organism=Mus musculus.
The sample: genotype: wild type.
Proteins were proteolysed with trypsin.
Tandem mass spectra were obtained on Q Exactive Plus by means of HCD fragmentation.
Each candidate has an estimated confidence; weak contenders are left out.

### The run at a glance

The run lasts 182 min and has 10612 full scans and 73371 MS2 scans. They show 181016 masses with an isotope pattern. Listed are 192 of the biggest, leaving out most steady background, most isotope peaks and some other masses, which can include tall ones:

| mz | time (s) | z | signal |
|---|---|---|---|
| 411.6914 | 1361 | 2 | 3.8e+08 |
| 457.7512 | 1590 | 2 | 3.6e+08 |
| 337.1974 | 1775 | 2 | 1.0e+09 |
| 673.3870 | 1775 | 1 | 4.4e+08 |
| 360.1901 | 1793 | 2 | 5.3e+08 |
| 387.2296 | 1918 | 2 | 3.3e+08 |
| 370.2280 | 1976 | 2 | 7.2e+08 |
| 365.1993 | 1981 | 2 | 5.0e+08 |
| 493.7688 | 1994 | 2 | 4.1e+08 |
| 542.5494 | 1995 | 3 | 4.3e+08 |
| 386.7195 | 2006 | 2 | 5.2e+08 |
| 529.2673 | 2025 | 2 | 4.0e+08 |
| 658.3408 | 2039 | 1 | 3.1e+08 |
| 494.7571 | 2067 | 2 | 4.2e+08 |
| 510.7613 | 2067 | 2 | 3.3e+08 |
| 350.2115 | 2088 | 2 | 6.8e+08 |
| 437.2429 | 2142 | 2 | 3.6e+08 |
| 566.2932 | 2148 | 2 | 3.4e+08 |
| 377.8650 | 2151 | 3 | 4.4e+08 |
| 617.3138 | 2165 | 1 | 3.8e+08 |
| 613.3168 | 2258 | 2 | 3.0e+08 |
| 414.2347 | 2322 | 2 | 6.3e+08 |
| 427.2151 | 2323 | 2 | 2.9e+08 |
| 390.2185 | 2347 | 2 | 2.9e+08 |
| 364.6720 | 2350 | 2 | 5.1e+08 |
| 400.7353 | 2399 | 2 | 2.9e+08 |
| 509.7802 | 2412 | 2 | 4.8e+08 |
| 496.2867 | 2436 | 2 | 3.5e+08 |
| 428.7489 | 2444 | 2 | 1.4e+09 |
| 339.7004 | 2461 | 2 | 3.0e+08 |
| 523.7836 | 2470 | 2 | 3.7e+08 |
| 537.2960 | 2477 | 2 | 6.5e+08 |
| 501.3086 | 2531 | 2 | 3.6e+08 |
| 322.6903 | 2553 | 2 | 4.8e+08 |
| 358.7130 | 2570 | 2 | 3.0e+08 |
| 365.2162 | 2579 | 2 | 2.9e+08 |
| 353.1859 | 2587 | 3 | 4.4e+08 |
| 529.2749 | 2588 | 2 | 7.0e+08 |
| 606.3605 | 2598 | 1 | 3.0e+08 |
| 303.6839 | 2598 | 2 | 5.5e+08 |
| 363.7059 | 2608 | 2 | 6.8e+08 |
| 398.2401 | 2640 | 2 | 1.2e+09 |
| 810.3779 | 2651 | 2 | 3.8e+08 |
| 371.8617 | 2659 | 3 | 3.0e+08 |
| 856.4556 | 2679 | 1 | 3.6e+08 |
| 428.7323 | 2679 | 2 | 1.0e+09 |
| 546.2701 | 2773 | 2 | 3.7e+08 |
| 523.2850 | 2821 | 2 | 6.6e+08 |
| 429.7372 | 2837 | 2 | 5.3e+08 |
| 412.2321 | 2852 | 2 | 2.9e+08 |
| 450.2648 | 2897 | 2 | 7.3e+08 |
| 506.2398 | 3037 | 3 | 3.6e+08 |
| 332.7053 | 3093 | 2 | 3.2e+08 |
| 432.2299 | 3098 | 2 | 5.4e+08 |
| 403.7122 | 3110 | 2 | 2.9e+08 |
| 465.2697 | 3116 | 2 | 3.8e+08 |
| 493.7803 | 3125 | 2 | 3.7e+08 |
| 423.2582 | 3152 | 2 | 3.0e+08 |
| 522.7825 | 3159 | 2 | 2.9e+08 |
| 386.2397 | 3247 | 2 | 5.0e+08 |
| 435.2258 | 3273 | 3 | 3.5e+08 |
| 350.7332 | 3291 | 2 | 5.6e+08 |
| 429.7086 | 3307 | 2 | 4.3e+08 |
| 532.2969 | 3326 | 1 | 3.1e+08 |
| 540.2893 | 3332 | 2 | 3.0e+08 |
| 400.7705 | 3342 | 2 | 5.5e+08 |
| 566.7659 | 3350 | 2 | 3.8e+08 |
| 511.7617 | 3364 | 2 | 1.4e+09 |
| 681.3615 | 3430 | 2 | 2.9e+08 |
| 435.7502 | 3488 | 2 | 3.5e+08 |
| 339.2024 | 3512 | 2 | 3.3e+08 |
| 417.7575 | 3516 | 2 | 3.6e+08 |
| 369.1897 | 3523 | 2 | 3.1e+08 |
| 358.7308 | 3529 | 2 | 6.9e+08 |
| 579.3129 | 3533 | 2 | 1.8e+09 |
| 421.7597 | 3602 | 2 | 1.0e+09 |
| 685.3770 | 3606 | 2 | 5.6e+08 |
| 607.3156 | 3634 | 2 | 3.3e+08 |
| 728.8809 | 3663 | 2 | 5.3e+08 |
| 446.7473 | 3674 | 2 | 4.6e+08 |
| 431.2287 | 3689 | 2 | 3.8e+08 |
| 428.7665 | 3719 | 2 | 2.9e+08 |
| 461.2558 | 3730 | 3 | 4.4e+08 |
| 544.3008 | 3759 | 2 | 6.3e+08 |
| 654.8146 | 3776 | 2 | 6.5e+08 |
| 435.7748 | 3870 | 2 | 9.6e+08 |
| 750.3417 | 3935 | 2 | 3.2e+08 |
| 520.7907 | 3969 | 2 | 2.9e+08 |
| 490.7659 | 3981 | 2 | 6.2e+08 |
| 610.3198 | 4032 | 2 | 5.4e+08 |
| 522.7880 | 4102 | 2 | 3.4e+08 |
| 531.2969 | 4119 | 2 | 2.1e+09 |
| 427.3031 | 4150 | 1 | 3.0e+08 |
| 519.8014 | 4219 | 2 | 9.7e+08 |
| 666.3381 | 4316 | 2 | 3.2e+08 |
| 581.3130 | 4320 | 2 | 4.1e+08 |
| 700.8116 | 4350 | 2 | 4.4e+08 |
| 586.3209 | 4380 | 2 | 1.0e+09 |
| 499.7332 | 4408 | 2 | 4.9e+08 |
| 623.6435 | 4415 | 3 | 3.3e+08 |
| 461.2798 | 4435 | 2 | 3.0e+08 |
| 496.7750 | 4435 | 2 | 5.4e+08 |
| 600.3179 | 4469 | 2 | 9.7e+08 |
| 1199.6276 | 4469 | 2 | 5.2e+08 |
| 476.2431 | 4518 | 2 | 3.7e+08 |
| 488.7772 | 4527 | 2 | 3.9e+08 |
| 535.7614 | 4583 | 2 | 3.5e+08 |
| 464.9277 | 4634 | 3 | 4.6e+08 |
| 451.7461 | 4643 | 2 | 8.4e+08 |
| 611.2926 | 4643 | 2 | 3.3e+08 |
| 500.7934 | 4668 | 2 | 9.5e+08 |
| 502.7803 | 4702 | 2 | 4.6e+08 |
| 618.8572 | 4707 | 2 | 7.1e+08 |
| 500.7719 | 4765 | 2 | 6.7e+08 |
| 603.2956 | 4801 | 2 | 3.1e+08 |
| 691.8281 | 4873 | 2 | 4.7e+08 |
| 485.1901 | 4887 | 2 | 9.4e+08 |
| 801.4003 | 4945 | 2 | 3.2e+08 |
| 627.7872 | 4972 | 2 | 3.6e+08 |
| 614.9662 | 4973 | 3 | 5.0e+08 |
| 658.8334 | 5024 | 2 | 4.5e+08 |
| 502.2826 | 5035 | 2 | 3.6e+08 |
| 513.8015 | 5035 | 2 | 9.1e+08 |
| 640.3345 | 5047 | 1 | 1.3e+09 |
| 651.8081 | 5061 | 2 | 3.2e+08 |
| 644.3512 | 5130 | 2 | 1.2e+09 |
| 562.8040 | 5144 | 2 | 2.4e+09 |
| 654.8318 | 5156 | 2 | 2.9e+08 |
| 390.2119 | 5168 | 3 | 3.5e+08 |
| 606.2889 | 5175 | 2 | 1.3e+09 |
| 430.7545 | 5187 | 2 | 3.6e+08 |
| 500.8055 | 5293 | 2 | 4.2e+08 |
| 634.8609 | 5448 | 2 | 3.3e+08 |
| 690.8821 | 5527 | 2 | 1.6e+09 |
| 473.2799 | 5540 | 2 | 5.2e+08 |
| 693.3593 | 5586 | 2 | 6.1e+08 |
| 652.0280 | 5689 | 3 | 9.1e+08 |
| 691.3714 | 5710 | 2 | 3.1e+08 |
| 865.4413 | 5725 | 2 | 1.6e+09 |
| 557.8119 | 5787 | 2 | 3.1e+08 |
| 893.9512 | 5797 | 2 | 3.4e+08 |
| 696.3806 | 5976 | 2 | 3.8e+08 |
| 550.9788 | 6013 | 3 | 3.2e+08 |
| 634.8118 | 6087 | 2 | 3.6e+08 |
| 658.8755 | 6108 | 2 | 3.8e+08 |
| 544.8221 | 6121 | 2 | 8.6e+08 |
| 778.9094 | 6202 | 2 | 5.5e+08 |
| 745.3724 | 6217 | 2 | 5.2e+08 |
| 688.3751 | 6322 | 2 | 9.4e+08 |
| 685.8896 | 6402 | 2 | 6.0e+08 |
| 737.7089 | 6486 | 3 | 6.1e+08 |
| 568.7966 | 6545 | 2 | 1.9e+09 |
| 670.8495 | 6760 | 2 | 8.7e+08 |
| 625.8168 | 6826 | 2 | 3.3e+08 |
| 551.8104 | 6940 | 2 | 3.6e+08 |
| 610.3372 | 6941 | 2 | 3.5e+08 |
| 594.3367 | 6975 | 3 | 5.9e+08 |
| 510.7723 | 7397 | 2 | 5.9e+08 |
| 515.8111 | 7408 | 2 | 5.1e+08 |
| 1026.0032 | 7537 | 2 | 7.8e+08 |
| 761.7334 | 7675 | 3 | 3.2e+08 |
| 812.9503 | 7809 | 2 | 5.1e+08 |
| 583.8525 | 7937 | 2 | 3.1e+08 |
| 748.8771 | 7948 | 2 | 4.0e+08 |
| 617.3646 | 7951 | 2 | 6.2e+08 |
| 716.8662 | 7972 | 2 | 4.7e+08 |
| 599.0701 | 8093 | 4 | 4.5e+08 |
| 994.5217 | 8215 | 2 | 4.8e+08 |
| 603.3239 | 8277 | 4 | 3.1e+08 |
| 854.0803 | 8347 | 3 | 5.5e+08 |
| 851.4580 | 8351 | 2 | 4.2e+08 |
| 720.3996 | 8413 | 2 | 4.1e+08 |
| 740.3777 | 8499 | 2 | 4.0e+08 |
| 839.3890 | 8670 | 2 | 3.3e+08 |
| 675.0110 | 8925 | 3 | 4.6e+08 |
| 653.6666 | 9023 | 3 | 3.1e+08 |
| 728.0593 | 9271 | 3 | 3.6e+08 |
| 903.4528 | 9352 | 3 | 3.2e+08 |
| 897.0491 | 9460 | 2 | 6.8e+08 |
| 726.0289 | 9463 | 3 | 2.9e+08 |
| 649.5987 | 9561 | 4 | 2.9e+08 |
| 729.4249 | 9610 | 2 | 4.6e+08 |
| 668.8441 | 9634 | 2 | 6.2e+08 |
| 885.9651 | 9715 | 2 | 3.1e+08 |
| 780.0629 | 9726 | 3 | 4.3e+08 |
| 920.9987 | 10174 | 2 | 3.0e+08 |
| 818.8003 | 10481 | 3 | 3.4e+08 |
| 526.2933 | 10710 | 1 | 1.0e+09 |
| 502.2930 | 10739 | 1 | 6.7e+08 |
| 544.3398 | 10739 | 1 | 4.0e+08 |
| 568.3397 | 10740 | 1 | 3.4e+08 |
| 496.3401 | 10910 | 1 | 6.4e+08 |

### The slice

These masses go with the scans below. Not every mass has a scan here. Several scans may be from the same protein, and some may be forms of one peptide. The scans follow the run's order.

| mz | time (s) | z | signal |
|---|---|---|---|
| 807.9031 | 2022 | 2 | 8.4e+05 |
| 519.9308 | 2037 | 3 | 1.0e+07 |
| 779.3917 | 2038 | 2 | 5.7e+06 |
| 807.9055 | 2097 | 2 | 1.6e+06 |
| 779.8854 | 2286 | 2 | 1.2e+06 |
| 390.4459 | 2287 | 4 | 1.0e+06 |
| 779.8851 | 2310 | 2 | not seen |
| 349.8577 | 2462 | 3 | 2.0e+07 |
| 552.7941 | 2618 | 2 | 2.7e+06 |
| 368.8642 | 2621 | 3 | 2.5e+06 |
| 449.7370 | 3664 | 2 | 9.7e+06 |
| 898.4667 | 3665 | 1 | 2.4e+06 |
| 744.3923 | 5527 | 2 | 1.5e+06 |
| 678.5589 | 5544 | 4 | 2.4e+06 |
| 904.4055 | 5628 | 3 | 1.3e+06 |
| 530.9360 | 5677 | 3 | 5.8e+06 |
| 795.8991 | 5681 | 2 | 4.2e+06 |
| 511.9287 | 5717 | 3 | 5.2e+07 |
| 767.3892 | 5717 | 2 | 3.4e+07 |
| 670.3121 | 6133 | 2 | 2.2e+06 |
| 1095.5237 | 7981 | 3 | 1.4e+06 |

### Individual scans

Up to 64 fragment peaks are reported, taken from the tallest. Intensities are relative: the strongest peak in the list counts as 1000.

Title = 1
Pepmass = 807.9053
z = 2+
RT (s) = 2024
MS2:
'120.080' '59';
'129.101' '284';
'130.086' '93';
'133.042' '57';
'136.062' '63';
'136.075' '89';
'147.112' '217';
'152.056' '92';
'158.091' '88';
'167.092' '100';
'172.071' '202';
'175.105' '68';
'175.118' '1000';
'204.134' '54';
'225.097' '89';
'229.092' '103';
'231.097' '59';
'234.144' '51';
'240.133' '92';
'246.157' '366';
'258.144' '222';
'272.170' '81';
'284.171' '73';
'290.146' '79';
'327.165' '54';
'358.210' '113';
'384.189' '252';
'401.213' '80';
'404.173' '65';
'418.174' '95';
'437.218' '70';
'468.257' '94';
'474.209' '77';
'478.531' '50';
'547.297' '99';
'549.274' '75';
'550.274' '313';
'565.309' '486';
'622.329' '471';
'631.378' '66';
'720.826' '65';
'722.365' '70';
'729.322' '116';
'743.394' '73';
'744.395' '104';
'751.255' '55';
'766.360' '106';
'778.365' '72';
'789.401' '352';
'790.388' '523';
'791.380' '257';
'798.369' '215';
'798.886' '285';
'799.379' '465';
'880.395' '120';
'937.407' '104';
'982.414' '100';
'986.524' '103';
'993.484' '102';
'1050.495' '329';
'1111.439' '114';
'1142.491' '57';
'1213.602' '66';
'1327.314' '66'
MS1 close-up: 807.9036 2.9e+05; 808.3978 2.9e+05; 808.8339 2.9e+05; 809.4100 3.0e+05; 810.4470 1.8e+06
Peptide candidates:
#1 GNIETNH[+57.0215]NLPPSHK (medium)
Protein: Isocitrate dehydrogenase [NAD] subunit gamma 1, mitochondrial (Idh3g, P70404), if the peptide is right
Fragment ions: y1 at 147.112 | y2 at 284.171 | y4 at 468.257 | y5 at 565.309 | y8 at 986.524 | y12++ at 722.365 | b2 at 172.071 | b8 at 937.407 | b9 at 1050.495 | y1-H2O at 129.101 | y1-NH3 at 130.086 | y5-H2O at 547.297 | prec-H2O++ at 798.886 | prec-NH3++ at 799.379

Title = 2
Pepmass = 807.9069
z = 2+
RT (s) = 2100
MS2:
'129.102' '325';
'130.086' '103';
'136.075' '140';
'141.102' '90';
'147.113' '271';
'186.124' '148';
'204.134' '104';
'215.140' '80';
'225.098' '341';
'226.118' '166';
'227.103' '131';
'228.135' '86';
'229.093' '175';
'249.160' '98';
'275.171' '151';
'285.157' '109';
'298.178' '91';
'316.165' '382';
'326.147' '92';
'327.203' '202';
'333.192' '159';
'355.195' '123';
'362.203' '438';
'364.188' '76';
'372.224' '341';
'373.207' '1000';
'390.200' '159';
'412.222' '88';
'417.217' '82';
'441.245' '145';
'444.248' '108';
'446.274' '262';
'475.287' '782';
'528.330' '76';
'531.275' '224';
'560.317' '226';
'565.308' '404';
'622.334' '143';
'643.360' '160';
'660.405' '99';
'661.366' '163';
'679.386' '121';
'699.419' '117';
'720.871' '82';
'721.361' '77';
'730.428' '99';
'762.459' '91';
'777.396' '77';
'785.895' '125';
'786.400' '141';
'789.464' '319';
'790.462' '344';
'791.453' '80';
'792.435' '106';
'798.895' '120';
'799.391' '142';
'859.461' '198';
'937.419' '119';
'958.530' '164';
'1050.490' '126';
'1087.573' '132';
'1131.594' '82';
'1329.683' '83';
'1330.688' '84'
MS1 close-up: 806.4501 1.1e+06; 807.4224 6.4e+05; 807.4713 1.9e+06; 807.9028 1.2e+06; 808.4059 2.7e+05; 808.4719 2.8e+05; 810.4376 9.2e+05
Peptide candidates:
#1 [+57.0215]-GNIETNHNLPPSHK (very low)
#2 GNIETNH[+57.0215]NLPPSHK (very low)
Localization is not certain.
Protein: Isocitrate dehydrogenase [NAD] subunit gamma 1, mitochondrial (Idh3g, P70404), if the peptide is right
Fragment ions, taking the likeliest candidate: y1 at 147.113 | y5 at 565.308 | y7 at 792.435 | b2 at 229.093 | b8 at 937.419 | b9 at 1050.490 | y1-H2O at 129.102 | y1-NH3 at 130.086 | y6-NH3 at 661.366 | prec-H2O++ at 798.895 | prec-NH3++ at 799.391

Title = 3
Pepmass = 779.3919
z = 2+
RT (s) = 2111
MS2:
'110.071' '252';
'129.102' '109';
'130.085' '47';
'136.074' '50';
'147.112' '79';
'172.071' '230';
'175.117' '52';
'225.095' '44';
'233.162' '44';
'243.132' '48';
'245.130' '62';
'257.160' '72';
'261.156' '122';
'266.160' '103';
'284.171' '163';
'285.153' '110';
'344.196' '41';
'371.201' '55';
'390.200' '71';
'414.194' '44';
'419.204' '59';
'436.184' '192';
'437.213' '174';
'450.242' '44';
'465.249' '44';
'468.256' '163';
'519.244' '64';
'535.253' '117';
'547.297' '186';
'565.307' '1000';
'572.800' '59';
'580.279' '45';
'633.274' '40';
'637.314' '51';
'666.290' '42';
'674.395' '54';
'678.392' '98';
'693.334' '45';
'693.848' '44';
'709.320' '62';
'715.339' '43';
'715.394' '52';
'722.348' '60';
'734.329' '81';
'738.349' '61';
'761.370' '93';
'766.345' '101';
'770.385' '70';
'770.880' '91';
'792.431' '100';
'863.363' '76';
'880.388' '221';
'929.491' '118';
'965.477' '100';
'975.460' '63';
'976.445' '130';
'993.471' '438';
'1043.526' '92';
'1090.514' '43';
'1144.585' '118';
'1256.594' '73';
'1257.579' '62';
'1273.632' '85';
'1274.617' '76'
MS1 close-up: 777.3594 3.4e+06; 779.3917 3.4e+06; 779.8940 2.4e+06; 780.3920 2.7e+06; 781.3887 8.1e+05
Peptide candidates:
#1 GNIETNHNLPPSHK (high)
Protein: Isocitrate dehydrogenase [NAD] subunit gamma 1, mitochondrial (Idh3g, P70404)
Fragment ions: y1 at 147.112 | y2 at 284.171 | y3 at 371.201 | y4 at 468.256 | y5 at 565.307 | y6 at 678.392 | y7 at 792.431 | y8 at 929.491 | y8++ at 465.249 | y9 at 1043.526 | y10 at 1144.585 | y10++ at 572.800 | y11 at 1273.632 | y11++ at 637.314 | y12++ at 693.848 | b2 at 172.071 | b3 at 285.153 | b4 at 414.194 | b7 at 766.345 | b8 at 880.388 | b9 at 993.471 | b10 at 1090.514 | b12 at 1274.617 | y1-H2O at 129.102 | y1-NH3 at 130.085 | y2-H2O at 266.160 | y4-H2O at 450.242 | y5-H2O at 547.297 | b8-NH3 at 863.363 | b9-H2O at 975.460 | b9-NH3 at 976.445 | b12-H2O at 1256.594 | b12-NH3 at 1257.579 | a3 at 257.160 | a7 at 738.349 | a9 at 965.477 | prec-H2O++ at 770.385 | prec-NH3++ at 770.880 | int. SH at 225.095 | int. IE at 243.132 | int. PPSH at 419.204 | H immonium at 110.071

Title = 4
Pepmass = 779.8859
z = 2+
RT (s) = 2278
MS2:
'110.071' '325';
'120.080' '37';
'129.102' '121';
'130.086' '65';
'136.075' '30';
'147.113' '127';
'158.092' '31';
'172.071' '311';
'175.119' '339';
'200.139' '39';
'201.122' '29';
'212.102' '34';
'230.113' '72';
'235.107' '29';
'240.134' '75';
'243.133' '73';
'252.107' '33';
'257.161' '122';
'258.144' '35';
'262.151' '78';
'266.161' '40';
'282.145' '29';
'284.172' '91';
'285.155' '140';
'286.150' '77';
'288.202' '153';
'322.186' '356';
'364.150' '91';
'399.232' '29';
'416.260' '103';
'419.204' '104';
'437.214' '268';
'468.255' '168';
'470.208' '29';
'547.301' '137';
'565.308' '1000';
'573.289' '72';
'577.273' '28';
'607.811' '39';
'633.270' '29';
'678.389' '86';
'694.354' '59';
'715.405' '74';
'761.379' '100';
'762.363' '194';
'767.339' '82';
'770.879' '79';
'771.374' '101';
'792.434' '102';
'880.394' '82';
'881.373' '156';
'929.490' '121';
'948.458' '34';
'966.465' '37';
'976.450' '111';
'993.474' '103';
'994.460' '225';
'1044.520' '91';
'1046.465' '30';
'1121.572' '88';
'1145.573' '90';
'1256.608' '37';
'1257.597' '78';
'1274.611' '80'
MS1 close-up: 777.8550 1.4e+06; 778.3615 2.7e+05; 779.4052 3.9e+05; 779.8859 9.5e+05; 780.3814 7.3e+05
Against scan 3, the neutral mass is about 0.99 Da heavier. Recurring here: that scan's b3, y1, y2, y4, y5, y6, y7 and y8. Moved by the same mass: that scan's b7 to 767.339, b8 to 881.373, b9 to 994.460, y9 to 1044.520, y10 to 1145.573.
Peptide candidates:
#1 GNIETN[+0.9840]HNLPPSHK (high)
Protein: Isocitrate dehydrogenase [NAD] subunit gamma 1, mitochondrial (Idh3g, P70404)
Fragment ions: y1 at 147.113 | y2 at 284.172 | y4 at 468.255 | y5 at 565.308 | y6 at 678.389 | y7 at 792.434 | y8 at 929.490 | y9 at 1044.520 | y10 at 1145.573 | y10++ at 573.289 | y11 at 1274.611 | y12++ at 694.354 | b2 at 172.071 | b3 at 285.155 | b7 at 767.339 | b8 at 881.373 | b9 at 994.460 | y1-H2O at 129.102 | y1-NH3 at 130.086 | y2-H2O at 266.161 | y5-H2O at 547.301 | y11-H2O at 1256.608 | b9-H2O at 976.450 | b12-H2O at 1257.597 | a3 at 257.161 | a9 at 966.465 | prec-H2O++ at 770.879 | prec-NH3++ at 771.374 | int. IE at 243.133 | int. HN at 252.107 | int. PPS at 282.145 | int. PPSH at 419.204 | H immonium at 110.071

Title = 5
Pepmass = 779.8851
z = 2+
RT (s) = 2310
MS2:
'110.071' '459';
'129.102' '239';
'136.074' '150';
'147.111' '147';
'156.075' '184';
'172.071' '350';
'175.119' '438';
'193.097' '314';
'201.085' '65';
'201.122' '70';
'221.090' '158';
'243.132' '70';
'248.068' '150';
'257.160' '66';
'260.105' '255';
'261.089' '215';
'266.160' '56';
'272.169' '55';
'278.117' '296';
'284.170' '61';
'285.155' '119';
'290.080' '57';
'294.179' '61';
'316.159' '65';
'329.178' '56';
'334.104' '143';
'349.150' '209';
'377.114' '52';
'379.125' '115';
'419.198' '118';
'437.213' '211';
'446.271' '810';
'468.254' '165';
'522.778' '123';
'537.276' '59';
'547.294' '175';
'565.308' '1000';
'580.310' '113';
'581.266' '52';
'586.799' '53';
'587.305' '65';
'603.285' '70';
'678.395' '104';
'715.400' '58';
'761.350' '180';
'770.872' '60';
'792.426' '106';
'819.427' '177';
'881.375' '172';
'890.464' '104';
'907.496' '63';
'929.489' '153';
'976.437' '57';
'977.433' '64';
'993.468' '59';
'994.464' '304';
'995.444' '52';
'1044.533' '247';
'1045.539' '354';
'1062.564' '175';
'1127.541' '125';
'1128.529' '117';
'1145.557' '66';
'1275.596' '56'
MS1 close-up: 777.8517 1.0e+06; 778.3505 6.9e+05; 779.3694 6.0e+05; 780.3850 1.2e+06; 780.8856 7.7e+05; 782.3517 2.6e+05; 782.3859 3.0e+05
Same precursor as scan 4. Shared peaks include scan 4's y2, y4, y5, y6, y7, y8, y9 and y10.
Peptide candidates:
#1 GNIETN[+0.9840]HNLPPSHK (high)
Protein: Isocitrate dehydrogenase [NAD] subunit gamma 1, mitochondrial (Idh3g, P70404)
Fragment ions: y1 at 147.111 | y2 at 284.170 | y4 at 468.254 | y5 at 565.308 | y6 at 678.395 | y7 at 792.426 | y8 at 929.489 | y9 at 1044.533 | y10 at 1145.557 | b2 at 172.071 | b3 at 285.155 | b8 at 881.375 | b9 at 994.464 | b12 at 1275.596 | y1-H2O at 129.102 | y2-H2O at 266.160 | y5-H2O at 547.294 | y10-H2O at 1127.541 | y10-NH3 at 1128.529 | b9-H2O at 976.437 | b9-NH3 at 977.433 | a3 at 257.160 | prec-H2O++ at 770.872 | H immonium at 110.071

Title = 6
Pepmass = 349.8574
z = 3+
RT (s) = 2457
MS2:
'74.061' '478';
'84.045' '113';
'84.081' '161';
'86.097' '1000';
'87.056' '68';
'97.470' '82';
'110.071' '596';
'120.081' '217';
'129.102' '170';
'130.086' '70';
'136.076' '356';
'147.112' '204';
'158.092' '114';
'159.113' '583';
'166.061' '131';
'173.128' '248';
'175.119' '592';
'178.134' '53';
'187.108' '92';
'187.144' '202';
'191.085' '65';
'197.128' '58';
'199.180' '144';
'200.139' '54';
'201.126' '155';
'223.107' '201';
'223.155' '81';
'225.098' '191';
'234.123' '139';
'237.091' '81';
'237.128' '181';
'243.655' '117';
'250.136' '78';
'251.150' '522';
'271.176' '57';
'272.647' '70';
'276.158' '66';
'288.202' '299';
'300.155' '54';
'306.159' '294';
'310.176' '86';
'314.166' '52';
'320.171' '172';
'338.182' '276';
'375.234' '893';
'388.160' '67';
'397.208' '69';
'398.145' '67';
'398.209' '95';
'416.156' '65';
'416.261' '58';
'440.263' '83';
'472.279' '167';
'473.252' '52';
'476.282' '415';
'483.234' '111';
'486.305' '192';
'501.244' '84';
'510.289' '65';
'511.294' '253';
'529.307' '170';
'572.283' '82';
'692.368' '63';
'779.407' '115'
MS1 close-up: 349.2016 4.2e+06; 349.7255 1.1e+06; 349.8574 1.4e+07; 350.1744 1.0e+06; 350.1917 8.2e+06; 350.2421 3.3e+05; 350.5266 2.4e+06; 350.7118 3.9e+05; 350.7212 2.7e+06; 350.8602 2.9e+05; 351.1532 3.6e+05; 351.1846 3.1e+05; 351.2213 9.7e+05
Peptide candidates:
#1 LHSYATSIR (high)
Protein: Isocitrate dehydrogenase [NAD] subunit gamma 1, mitochondrial (Idh3g, P70404)
Fragment ions: y1 at 175.119 | y2 at 288.202 | y3 at 375.234 | y4 at 476.282 | b2 at 251.150 | b3 at 338.182 | b4 at 501.244 | b5 at 572.283 | y1-NH3 at 158.092 | y2-NH3 at 271.176 | y5-H2O at 529.307 | y6-H2O at 692.368 | y7-H2O at 779.407 | b3-H2O at 320.171 | b4-H2O at 483.234 | a2 at 223.155 | a4 at 473.252 | int. HS at 225.098 | int. HSY at 388.160 | T immonium at 74.061 | L/I immonium at 86.097 | H immonium at 110.071 | Y immonium at 136.076

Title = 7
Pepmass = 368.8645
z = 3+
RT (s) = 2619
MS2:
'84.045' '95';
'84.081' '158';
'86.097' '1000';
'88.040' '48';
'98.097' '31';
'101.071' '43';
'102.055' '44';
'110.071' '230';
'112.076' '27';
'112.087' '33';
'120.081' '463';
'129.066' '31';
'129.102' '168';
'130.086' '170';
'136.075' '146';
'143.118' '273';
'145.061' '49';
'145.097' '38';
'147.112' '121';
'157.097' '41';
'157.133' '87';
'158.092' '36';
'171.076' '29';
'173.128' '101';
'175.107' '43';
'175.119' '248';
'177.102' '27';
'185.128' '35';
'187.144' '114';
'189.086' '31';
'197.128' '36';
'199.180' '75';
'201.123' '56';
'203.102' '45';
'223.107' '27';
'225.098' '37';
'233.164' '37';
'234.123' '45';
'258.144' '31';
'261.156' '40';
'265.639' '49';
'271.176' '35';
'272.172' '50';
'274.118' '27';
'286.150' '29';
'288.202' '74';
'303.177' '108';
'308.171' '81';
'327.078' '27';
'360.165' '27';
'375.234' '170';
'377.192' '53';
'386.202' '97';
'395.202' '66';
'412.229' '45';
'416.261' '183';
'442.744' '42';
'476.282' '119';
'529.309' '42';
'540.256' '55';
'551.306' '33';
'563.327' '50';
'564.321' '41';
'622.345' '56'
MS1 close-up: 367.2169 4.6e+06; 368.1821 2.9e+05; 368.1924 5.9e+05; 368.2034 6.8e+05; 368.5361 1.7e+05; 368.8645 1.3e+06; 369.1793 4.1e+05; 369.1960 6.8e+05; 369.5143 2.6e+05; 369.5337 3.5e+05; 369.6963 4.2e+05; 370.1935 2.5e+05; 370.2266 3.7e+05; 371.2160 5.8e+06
Relative to scan 6, this peptide measures about 57.02 Da heavier. The peaks in common include that scan's y1, y2, y3 and y4. Moved by the same mass: scan 6's b2 to 308.171, b3 to 395.202.
Peptide candidates:
#1 [+57.0215]-LHSYATSIR (low)
#2 LH[+57.0215]SYATSIR (very low)
Localization is not certain.
Protein: Isocitrate dehydrogenase [NAD] subunit gamma 1, mitochondrial (Idh3g, P70404), if the peptide is right
Fragment ions, taking the likeliest candidate: y1 at 175.119 | y2 at 288.202 | y3 at 375.234 | y4 at 476.282 | b2 at 308.171 | b3 at 395.202 | y1-NH3 at 158.092 | y2-NH3 at 271.176 | y5-H2O at 529.309 | b3-H2O at 377.192 | b4-H2O at 540.256 | a1 at 143.118 | int. TS-H2O at 171.076 | int. SI-CO at 173.128 | int. TS at 189.086 | int. SI at 201.123 | int. HS at 225.098 | L/I immonium at 86.097 | H immonium at 110.071 | R-NH3 immonium at 112.087 | Y immonium at 136.075

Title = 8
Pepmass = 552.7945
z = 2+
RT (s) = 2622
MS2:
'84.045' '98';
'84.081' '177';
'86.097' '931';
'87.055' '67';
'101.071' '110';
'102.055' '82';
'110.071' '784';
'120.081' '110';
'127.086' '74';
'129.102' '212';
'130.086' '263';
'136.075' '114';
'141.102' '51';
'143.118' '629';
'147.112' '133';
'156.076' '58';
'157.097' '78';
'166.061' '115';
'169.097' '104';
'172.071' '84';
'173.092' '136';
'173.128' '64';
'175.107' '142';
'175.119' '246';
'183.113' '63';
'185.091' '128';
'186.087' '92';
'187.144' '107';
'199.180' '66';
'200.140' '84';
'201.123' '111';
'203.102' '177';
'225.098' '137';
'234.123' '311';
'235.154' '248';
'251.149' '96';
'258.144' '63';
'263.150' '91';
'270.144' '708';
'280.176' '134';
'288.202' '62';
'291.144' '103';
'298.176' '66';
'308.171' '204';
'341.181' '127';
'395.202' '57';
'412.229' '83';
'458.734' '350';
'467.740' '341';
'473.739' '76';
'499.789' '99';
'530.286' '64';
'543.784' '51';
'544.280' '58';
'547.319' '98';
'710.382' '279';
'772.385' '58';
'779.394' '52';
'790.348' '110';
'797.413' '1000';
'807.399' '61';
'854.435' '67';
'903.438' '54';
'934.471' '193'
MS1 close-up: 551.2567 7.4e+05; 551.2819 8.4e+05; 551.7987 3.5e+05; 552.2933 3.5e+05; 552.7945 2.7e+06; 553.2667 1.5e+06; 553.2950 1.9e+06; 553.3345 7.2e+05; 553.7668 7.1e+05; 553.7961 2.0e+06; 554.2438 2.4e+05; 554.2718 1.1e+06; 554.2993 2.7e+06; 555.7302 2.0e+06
Peptide candidates: unassigned

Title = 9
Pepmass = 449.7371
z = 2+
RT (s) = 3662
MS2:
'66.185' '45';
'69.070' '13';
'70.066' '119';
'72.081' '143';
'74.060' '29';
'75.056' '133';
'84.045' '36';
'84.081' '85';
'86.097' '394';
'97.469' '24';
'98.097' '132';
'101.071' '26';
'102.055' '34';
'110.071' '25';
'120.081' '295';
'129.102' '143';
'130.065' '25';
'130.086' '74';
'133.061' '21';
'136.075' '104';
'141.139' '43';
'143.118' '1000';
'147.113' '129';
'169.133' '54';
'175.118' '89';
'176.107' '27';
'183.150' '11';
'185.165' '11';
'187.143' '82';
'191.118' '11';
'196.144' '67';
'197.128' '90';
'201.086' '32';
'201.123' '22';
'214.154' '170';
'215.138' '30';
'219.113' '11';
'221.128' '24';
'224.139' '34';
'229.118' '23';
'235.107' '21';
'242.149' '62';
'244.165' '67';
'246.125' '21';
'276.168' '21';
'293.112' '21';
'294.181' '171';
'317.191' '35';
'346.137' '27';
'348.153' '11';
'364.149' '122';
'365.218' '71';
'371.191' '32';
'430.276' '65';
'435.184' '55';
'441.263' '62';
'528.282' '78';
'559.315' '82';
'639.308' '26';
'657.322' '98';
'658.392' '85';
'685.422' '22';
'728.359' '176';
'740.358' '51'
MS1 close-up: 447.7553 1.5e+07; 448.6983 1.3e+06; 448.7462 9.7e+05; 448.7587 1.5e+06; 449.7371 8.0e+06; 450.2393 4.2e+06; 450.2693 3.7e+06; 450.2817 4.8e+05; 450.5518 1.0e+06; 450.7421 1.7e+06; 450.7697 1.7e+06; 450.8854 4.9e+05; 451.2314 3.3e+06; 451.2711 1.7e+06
Peptide candidates:
#1 [+57.0215]-IAEYAFK (fairly high)
Protein: Isocitrate dehydrogenase [NAD] subunit gamma 1, mitochondrial (Idh3g, P70404)
Fragment ions: y1 at 147.113 | y2 at 294.181 | y3 at 365.218 | y4 at 528.282 | y5 at 657.322 | y6 at 728.359 | b2 at 242.149 | b3 at 371.191 | y1-H2O at 129.102 | y1-NH3 at 130.086 | y2-H2O at 276.168 | y5-H2O at 639.308 | b2-H2O at 224.139 | a1 at 143.118 | a2 at 214.154 | int. AF-CO at 191.118 | int. AE at 201.086 | int. AF at 219.113 | int. YA at 235.107 | int. EY at 293.112 | int. AEY-H2O at 346.137 | int. AEY at 364.149 | int. AEYA at 435.184 | E-H2O immonium at 84.045 | K-NH3 immonium at 84.081 | L/I immonium at 86.097 | E immonium at 102.055 | F immonium at 120.081 | Y immonium at 136.075

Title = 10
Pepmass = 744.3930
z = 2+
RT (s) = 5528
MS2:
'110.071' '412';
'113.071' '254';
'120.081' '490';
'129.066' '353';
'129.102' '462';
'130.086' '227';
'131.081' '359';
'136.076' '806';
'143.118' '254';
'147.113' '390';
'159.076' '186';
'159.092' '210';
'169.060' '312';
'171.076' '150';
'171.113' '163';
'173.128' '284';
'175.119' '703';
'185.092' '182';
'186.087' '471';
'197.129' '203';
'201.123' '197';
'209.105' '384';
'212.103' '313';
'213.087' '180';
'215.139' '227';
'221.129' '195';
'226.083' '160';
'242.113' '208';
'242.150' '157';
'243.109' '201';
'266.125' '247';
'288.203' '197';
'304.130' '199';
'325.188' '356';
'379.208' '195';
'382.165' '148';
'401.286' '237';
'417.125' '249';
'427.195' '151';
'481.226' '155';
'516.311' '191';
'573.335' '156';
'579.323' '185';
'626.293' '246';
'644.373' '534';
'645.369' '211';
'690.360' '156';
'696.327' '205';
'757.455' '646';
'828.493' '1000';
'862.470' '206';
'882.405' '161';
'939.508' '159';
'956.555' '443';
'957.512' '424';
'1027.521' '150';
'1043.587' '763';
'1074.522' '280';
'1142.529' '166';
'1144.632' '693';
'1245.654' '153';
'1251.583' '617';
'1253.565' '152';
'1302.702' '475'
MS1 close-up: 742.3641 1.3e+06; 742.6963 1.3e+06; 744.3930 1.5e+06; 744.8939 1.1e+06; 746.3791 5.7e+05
Peptide candidates:
#1 GQGTTSQAIQDIIR (high)
Protein: Isocitrate dehydrogenase [NAD] subunit gamma 1, mitochondrial (Idh3g, P70404)
Fragment ions: y1 at 175.119 | y2 at 288.203 | y3 at 401.286 | y4 at 516.311 | y5 at 644.373 | y6 at 757.455 | y7 at 828.493 | y8 at 956.555 | y9 at 1043.587 | y10 at 1144.632 | y12 at 1302.702 | b2 at 186.087 | b3 at 243.109 | b2-NH3 at 169.060 | b3-NH3 at 226.083 | b5-H2O at 427.195

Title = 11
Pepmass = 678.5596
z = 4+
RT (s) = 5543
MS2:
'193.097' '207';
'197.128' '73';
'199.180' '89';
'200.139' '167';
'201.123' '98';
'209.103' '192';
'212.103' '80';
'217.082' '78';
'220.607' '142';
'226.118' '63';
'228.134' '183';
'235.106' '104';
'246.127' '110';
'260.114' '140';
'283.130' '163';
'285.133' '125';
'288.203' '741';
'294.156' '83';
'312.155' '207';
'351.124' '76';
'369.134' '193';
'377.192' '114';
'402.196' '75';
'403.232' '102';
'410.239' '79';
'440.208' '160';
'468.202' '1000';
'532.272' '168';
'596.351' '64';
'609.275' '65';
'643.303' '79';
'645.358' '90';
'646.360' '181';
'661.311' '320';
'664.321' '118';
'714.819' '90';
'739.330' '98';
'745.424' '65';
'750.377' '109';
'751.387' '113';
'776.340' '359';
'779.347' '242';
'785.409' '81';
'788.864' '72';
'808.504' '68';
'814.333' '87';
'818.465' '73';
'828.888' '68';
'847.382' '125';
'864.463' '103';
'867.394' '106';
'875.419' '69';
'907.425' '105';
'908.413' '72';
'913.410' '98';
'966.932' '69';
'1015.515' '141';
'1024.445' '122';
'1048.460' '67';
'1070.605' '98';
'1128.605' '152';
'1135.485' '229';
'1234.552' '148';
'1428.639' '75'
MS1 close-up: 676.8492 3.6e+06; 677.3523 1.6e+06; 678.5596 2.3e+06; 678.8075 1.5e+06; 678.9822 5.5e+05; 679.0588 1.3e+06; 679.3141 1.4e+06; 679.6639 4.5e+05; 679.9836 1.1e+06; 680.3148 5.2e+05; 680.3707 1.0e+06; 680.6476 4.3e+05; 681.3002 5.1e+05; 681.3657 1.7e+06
Peptide candidates:
#1 HAC[+57.0215]VPVDFEEVH[+57.0215]VSSNADEEDIR (fairly high)
Protein: Isocitrate dehydrogenase [NAD] subunit gamma 1, mitochondrial (Idh3g, P70404)
Fragment ions: y2 at 288.203 | y3 at 403.232 | y4 at 532.272 | y5 at 661.311 | y6 at 776.340 | y7 at 847.382 | y9 at 1048.460 | y10 at 1135.485 | y11 at 1234.552 | y12 at 1428.639 | y12++ at 714.819 | y16++ at 966.932 | y17++ at 1024.445 | b2 at 209.103 | b3 at 369.134 | b4 at 468.202 | b5++ at 283.130 | b6 at 664.321 | b7 at 779.347 | b12++ at 739.330 | b13++ at 788.864 | y5-H2O at 643.303 | b3-H2O at 351.124 | b8-H2O at 908.413 | a4 at 440.208 | int. VP at 197.128 | int. VH[+57.0215] at 294.156 | int. PVD at 312.155

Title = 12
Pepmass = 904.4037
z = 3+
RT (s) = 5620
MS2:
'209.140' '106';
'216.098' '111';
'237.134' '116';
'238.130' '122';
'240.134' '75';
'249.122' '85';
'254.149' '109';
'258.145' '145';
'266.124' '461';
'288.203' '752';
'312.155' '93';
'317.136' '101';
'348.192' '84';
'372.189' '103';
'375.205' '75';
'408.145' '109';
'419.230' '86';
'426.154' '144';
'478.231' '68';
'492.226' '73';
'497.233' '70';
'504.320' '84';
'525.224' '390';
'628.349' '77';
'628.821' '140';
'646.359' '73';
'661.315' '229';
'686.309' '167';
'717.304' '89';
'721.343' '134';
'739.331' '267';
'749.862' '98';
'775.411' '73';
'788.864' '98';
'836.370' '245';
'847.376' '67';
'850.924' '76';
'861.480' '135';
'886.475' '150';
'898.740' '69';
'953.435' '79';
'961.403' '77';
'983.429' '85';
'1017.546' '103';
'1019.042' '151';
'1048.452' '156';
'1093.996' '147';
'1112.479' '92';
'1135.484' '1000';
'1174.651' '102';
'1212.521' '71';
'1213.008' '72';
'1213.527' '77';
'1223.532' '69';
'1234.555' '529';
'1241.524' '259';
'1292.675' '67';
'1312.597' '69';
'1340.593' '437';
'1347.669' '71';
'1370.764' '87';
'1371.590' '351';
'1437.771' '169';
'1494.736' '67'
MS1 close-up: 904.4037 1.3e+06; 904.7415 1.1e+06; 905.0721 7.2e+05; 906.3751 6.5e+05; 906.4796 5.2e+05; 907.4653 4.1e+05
Same neutral mass as scan 11, at another charge. A modification may sit on another residue here, which would move the fragments between the two sites. Recurring here: scan 11's b12++, b13++, y2, y5, y7, y9, y10 and y11.
Peptide candidates:
#1 H[+57.0215]AC[+57.0215]VPVDFEEVHVSSNADEEDIR (medium)
#2 [+57.0215]-HAC[+57.0215]VPVDFEEVHVSSNADEEDIR (very low)
Localization is not certain.
Protein: Isocitrate dehydrogenase [NAD] subunit gamma 1, mitochondrial (Idh3g, P70404), if the peptide is right
Fragment ions, taking the likeliest candidate: y2 at 288.203 | y5 at 661.315 | y7 at 847.376 | y9 at 1048.452 | y10 at 1135.484 | y11 at 1234.555 | y12++ at 686.309 | y19++ at 1093.996 | y21++ at 1223.532 | b2 at 266.124 | b3 at 426.154 | b4 at 525.224 | b6 at 721.343 | b7 at 836.370 | b8 at 983.429 | b8++ at 492.226 | b9 at 1112.479 | b10 at 1241.524 | b11 at 1340.593 | b12++ at 739.331 | b13++ at 788.864 | b3-H2O at 408.145 | a2 at 238.130 | a10 at 1213.527 | a11 at 1312.597 | int. VH-CO at 209.140 | int. VH at 237.134 | int. PVD at 312.155 | int. PVDFEE at 717.304

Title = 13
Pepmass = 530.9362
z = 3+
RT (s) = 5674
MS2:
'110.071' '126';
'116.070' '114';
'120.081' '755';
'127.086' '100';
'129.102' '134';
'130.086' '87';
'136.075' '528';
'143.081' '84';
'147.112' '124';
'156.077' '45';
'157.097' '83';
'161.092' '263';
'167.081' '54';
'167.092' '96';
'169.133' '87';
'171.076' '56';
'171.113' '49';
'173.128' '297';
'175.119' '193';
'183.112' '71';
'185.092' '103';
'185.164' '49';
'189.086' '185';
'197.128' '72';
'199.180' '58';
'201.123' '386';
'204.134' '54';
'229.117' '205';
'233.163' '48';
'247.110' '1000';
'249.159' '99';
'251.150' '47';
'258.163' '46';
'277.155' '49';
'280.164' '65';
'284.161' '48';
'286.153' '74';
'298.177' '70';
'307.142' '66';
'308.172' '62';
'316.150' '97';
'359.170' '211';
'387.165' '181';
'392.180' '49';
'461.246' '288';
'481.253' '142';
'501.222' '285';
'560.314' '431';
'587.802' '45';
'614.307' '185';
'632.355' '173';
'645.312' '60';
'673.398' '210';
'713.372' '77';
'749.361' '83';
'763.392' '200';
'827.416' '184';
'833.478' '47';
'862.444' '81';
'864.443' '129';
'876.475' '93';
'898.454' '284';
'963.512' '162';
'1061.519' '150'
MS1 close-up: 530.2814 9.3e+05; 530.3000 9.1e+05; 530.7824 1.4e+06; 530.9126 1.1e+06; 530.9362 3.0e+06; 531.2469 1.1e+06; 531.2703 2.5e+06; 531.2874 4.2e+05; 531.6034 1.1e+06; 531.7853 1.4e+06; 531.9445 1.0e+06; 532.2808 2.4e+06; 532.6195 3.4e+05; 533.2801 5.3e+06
Peptide candidates:
#1 TSLDLYANVIH[+57.0215]C[+57.0215]K (fairly high)
Protein: Isocitrate dehydrogenase [NAD] subunit gamma 1, mitochondrial (Idh3g, P70404)
Fragment ions: y1 at 147.112 | y2 at 307.142 | y3 at 501.222 | y4 at 614.307 | y5 at 713.372 | y6 at 827.416 | y7 at 898.454 | y8 at 1061.519 | y9++ at 587.802 | y10++ at 645.312 | b2 at 189.086 | y1-H2O at 129.102 | y1-NH3 at 130.086 | b2-H2O at 171.076 | b3-H2O at 284.161 | a2 at 161.092 | int. SLD at 316.150 | int. DLY at 392.180 | H immonium at 110.071 | Y immonium at 136.075

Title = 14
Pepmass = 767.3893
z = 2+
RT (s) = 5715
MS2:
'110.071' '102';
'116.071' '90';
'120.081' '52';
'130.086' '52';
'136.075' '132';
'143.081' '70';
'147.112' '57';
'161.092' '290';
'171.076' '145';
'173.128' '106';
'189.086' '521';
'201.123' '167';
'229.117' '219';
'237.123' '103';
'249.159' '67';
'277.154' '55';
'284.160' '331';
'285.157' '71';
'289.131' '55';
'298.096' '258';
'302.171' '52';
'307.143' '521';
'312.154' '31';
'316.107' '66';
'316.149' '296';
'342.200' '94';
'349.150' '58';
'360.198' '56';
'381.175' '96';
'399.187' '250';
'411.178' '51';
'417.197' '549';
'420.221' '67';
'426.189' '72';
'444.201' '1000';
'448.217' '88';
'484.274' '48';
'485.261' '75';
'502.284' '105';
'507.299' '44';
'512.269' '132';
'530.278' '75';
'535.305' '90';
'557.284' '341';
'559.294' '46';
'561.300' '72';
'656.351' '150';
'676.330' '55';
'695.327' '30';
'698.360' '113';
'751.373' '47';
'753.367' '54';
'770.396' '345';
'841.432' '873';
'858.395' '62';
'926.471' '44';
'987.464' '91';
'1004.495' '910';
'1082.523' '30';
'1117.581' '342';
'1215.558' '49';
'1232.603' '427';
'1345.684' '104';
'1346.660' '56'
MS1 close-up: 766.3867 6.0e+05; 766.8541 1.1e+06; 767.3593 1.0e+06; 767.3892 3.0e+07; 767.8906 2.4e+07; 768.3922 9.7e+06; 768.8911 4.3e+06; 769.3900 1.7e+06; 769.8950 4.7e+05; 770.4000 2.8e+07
Relative to scan 13, this peptide measures about 57.02 Da lighter. Recurring here: that scan's b2, y1 and y2. Moved by the same mass: scan 13's y3 to 444.201, y4 to 557.284, y5 to 656.351, y6 to 770.396, y7 to 841.432.
Peptide candidates:
#1 TSLDLYANVIHC[+57.0215]K (high)
Protein: Isocitrate dehydrogenase [NAD] subunit gamma 1, mitochondrial (Idh3g, P70404)
Fragment ions: y1 at 147.112 | y2 at 307.143 | y3 at 444.201 | y4 at 557.284 | y5 at 656.351 | y6 at 770.396 | y7 at 841.432 | y8 at 1004.495 | y9 at 1117.581 | y9++ at 559.294 | y10 at 1232.603 | y11 at 1345.684 | b2 at 189.086 | b3 at 302.171 | b4 at 417.197 | b5 at 530.278 | y1-NH3 at 130.086 | y2-H2O at 289.131 | y3-H2O at 426.189 | y6-NH3 at 753.367 | y8-NH3 at 987.464 | b2-H2O at 171.076 | b3-H2O at 284.160 | b4-H2O at 399.187 | b5-H2O at 512.269 | a2 at 161.092 | a5 at 502.284 | int. SL-CO at 173.128 | int. SL at 201.123 | int. LD at 229.117 | int. LY-CO at 249.159 | int. LY at 277.154 | int. ANV at 285.157 | int. HC[+57.0215] at 298.096 | int. SLD at 316.149 | int. LDL at 342.200 | int. YAN at 349.150 | int. IHC[+57.0215] at 411.178 | int. YANV at 448.217 | H immonium at 110.071 | Y immonium at 136.075

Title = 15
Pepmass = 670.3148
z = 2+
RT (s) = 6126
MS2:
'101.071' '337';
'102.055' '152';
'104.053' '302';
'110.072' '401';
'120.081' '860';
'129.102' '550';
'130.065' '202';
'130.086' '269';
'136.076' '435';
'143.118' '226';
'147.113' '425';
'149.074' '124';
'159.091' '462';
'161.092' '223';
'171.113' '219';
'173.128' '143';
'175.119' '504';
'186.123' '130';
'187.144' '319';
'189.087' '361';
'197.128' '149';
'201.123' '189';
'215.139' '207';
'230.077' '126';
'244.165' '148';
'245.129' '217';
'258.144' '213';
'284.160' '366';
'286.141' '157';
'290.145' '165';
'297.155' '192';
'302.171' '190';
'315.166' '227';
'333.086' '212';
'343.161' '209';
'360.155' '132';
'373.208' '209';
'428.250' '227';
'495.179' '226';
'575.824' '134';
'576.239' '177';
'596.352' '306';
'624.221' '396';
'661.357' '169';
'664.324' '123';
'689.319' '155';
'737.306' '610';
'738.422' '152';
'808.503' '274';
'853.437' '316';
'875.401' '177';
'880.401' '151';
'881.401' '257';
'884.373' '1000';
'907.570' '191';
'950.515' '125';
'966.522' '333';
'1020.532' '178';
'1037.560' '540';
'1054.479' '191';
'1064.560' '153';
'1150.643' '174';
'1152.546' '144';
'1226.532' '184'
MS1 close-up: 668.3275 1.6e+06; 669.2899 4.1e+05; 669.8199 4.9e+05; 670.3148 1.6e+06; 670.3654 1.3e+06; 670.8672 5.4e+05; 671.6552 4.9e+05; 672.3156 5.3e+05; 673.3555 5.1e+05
Peptide candidates:
#1 LGDGLFLQ[+0.9840]C[+57.0215]C[+57.0215]R (high)
Protein: Isocitrate dehydrogenase [NAD] subunit gamma 1, mitochondrial (Idh3g, P70404)
Fragment ions: y1 at 175.119 | y3 at 495.179 | y4 at 624.221 | y5 at 737.306 | y6 at 884.373 | y8 at 1054.479 | y10 at 1226.532 | b2 at 171.113 | b3 at 286.141 | b4 at 343.161 | a2 at 143.118 | a3 at 258.144 | a4 at 315.166 | int. GDG at 230.077 | F immonium at 120.081

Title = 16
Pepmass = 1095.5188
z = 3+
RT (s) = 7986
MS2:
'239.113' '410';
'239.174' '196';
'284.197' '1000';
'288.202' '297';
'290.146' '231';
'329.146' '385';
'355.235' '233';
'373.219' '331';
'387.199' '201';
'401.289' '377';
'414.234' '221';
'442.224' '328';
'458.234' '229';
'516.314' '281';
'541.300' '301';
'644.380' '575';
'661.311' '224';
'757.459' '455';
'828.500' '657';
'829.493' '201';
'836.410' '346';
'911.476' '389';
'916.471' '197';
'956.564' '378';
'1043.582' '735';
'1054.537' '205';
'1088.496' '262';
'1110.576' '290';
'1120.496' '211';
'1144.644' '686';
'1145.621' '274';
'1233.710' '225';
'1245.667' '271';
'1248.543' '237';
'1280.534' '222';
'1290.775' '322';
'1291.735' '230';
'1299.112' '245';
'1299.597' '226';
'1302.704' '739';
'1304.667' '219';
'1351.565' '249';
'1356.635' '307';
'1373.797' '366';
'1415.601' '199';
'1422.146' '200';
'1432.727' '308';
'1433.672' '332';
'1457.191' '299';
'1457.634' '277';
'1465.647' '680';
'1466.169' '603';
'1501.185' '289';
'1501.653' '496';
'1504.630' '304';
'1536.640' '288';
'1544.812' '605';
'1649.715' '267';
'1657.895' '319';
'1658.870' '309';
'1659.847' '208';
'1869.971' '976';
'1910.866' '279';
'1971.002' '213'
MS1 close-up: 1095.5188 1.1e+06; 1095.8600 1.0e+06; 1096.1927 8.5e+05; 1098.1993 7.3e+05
Relative to scan 10, the neutral mass is about 1796.76 Da heavier. Recurring here: scan 10's y4, y5, y6, y7, y8, y9, y10 and y12.
Peptide candidates:
#1 AVLASMDN[+0.9840]ENMHTPDIGGQGTTSQAIQDIIR (low)
#2 AVLASMDNEN[+0.9840]MHTPDIGGQGTTSQAIQDIIR (low)
Localization is not certain.
Protein: Isocitrate dehydrogenase [NAD] subunit gamma 1, mitochondrial (Idh3g, P70404)
Fragment ions, taking the likeliest candidate: y2 at 288.202 | y3 at 401.289 | y4 at 516.314 | y5 at 644.380 | y6 at 757.459 | y7 at 828.500 | y8 at 956.564 | y9 at 1043.582 | y10 at 1144.644 | y11 at 1245.667 | y12 at 1302.704 | y15 at 1544.812 | y16 at 1657.895 | y18 at 1869.971 | y19 at 1971.002 | y20++ at 1054.537 | y24++ at 1299.112 | y25++ at 1356.635 | y26++ at 1422.146 | y27++ at 1465.647 | y28++ at 1501.185 | b3 at 284.197 | b4 at 355.235 | b13 at 1415.601 | int. HT at 239.113

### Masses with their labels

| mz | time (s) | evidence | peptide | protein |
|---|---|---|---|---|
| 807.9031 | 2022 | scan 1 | GNIETNH[+57.0215]NLPPSHK (uncertain) | Idh3g, if the peptide is right |
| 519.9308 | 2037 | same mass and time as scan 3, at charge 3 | GNIETNHNLPPSHK | Idh3g |
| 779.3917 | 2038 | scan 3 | GNIETNHNLPPSHK | Idh3g |
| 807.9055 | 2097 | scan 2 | [+57.0215]-GNIETNHNLPPSHK (only a guess) | Idh3g, if the peptide is right |
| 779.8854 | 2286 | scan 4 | GNIETN[+0.9840]HNLPPSHK | Idh3g |
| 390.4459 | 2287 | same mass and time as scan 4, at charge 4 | GNIETN[+0.9840]HNLPPSHK | Idh3g |
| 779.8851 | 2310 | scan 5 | GNIETN[+0.9840]HNLPPSHK | Idh3g |
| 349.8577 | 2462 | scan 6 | LHSYATSIR | Idh3g |
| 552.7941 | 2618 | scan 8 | unknown | - |
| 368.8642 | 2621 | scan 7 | [+57.0215]-LHSYATSIR (uncertain) | Idh3g, if the peptide is right |
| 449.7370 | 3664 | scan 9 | [+57.0215]-IAEYAFK | Idh3g |
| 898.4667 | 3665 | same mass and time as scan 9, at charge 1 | [+57.0215]-IAEYAFK | Idh3g |
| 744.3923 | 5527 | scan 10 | GQGTTSQAIQDIIR | Idh3g |
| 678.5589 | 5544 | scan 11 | HAC[+57.0215]VPVDFEEVH[+57.0215]VSSNADEEDIR | Idh3g |
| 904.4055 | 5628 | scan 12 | H[+57.0215]AC[+57.0215]VPVDFEEVHVSSNADEEDIR (uncertain) | Idh3g, if the peptide is right |
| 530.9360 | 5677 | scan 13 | TSLDLYANVIH[+57.0215]C[+57.0215]K | Idh3g |
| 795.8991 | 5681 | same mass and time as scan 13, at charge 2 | TSLDLYANVIH[+57.0215]C[+57.0215]K | Idh3g |
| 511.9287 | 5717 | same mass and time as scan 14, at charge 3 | TSLDLYANVIHC[+57.0215]K | Idh3g |
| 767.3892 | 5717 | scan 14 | TSLDLYANVIHC[+57.0215]K | Idh3g |
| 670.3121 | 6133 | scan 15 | LGDGLFLQ[+0.9840]C[+57.0215]C[+57.0215]R | Idh3g |
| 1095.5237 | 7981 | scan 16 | AVLASMDN[+0.9840]ENMHTPDIGGQGTTSQAIQDIIR (site uncertain) | Idh3g |

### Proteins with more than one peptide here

- Scans 3, 4, 5, 6, 9, 10, 11, 13, 14, 15 and 16: 8 peptides of Isocitrate dehydrogenase [NAD] subunit gamma 1, mitochondrial (Idh3g, P70404). These scans cover residues 79-101, 116-129, 137-149, 200-206, 227-237, 341-349 and 351-381 of its 393 residues. Scans 1, 2, 7 and 12 may belong here too.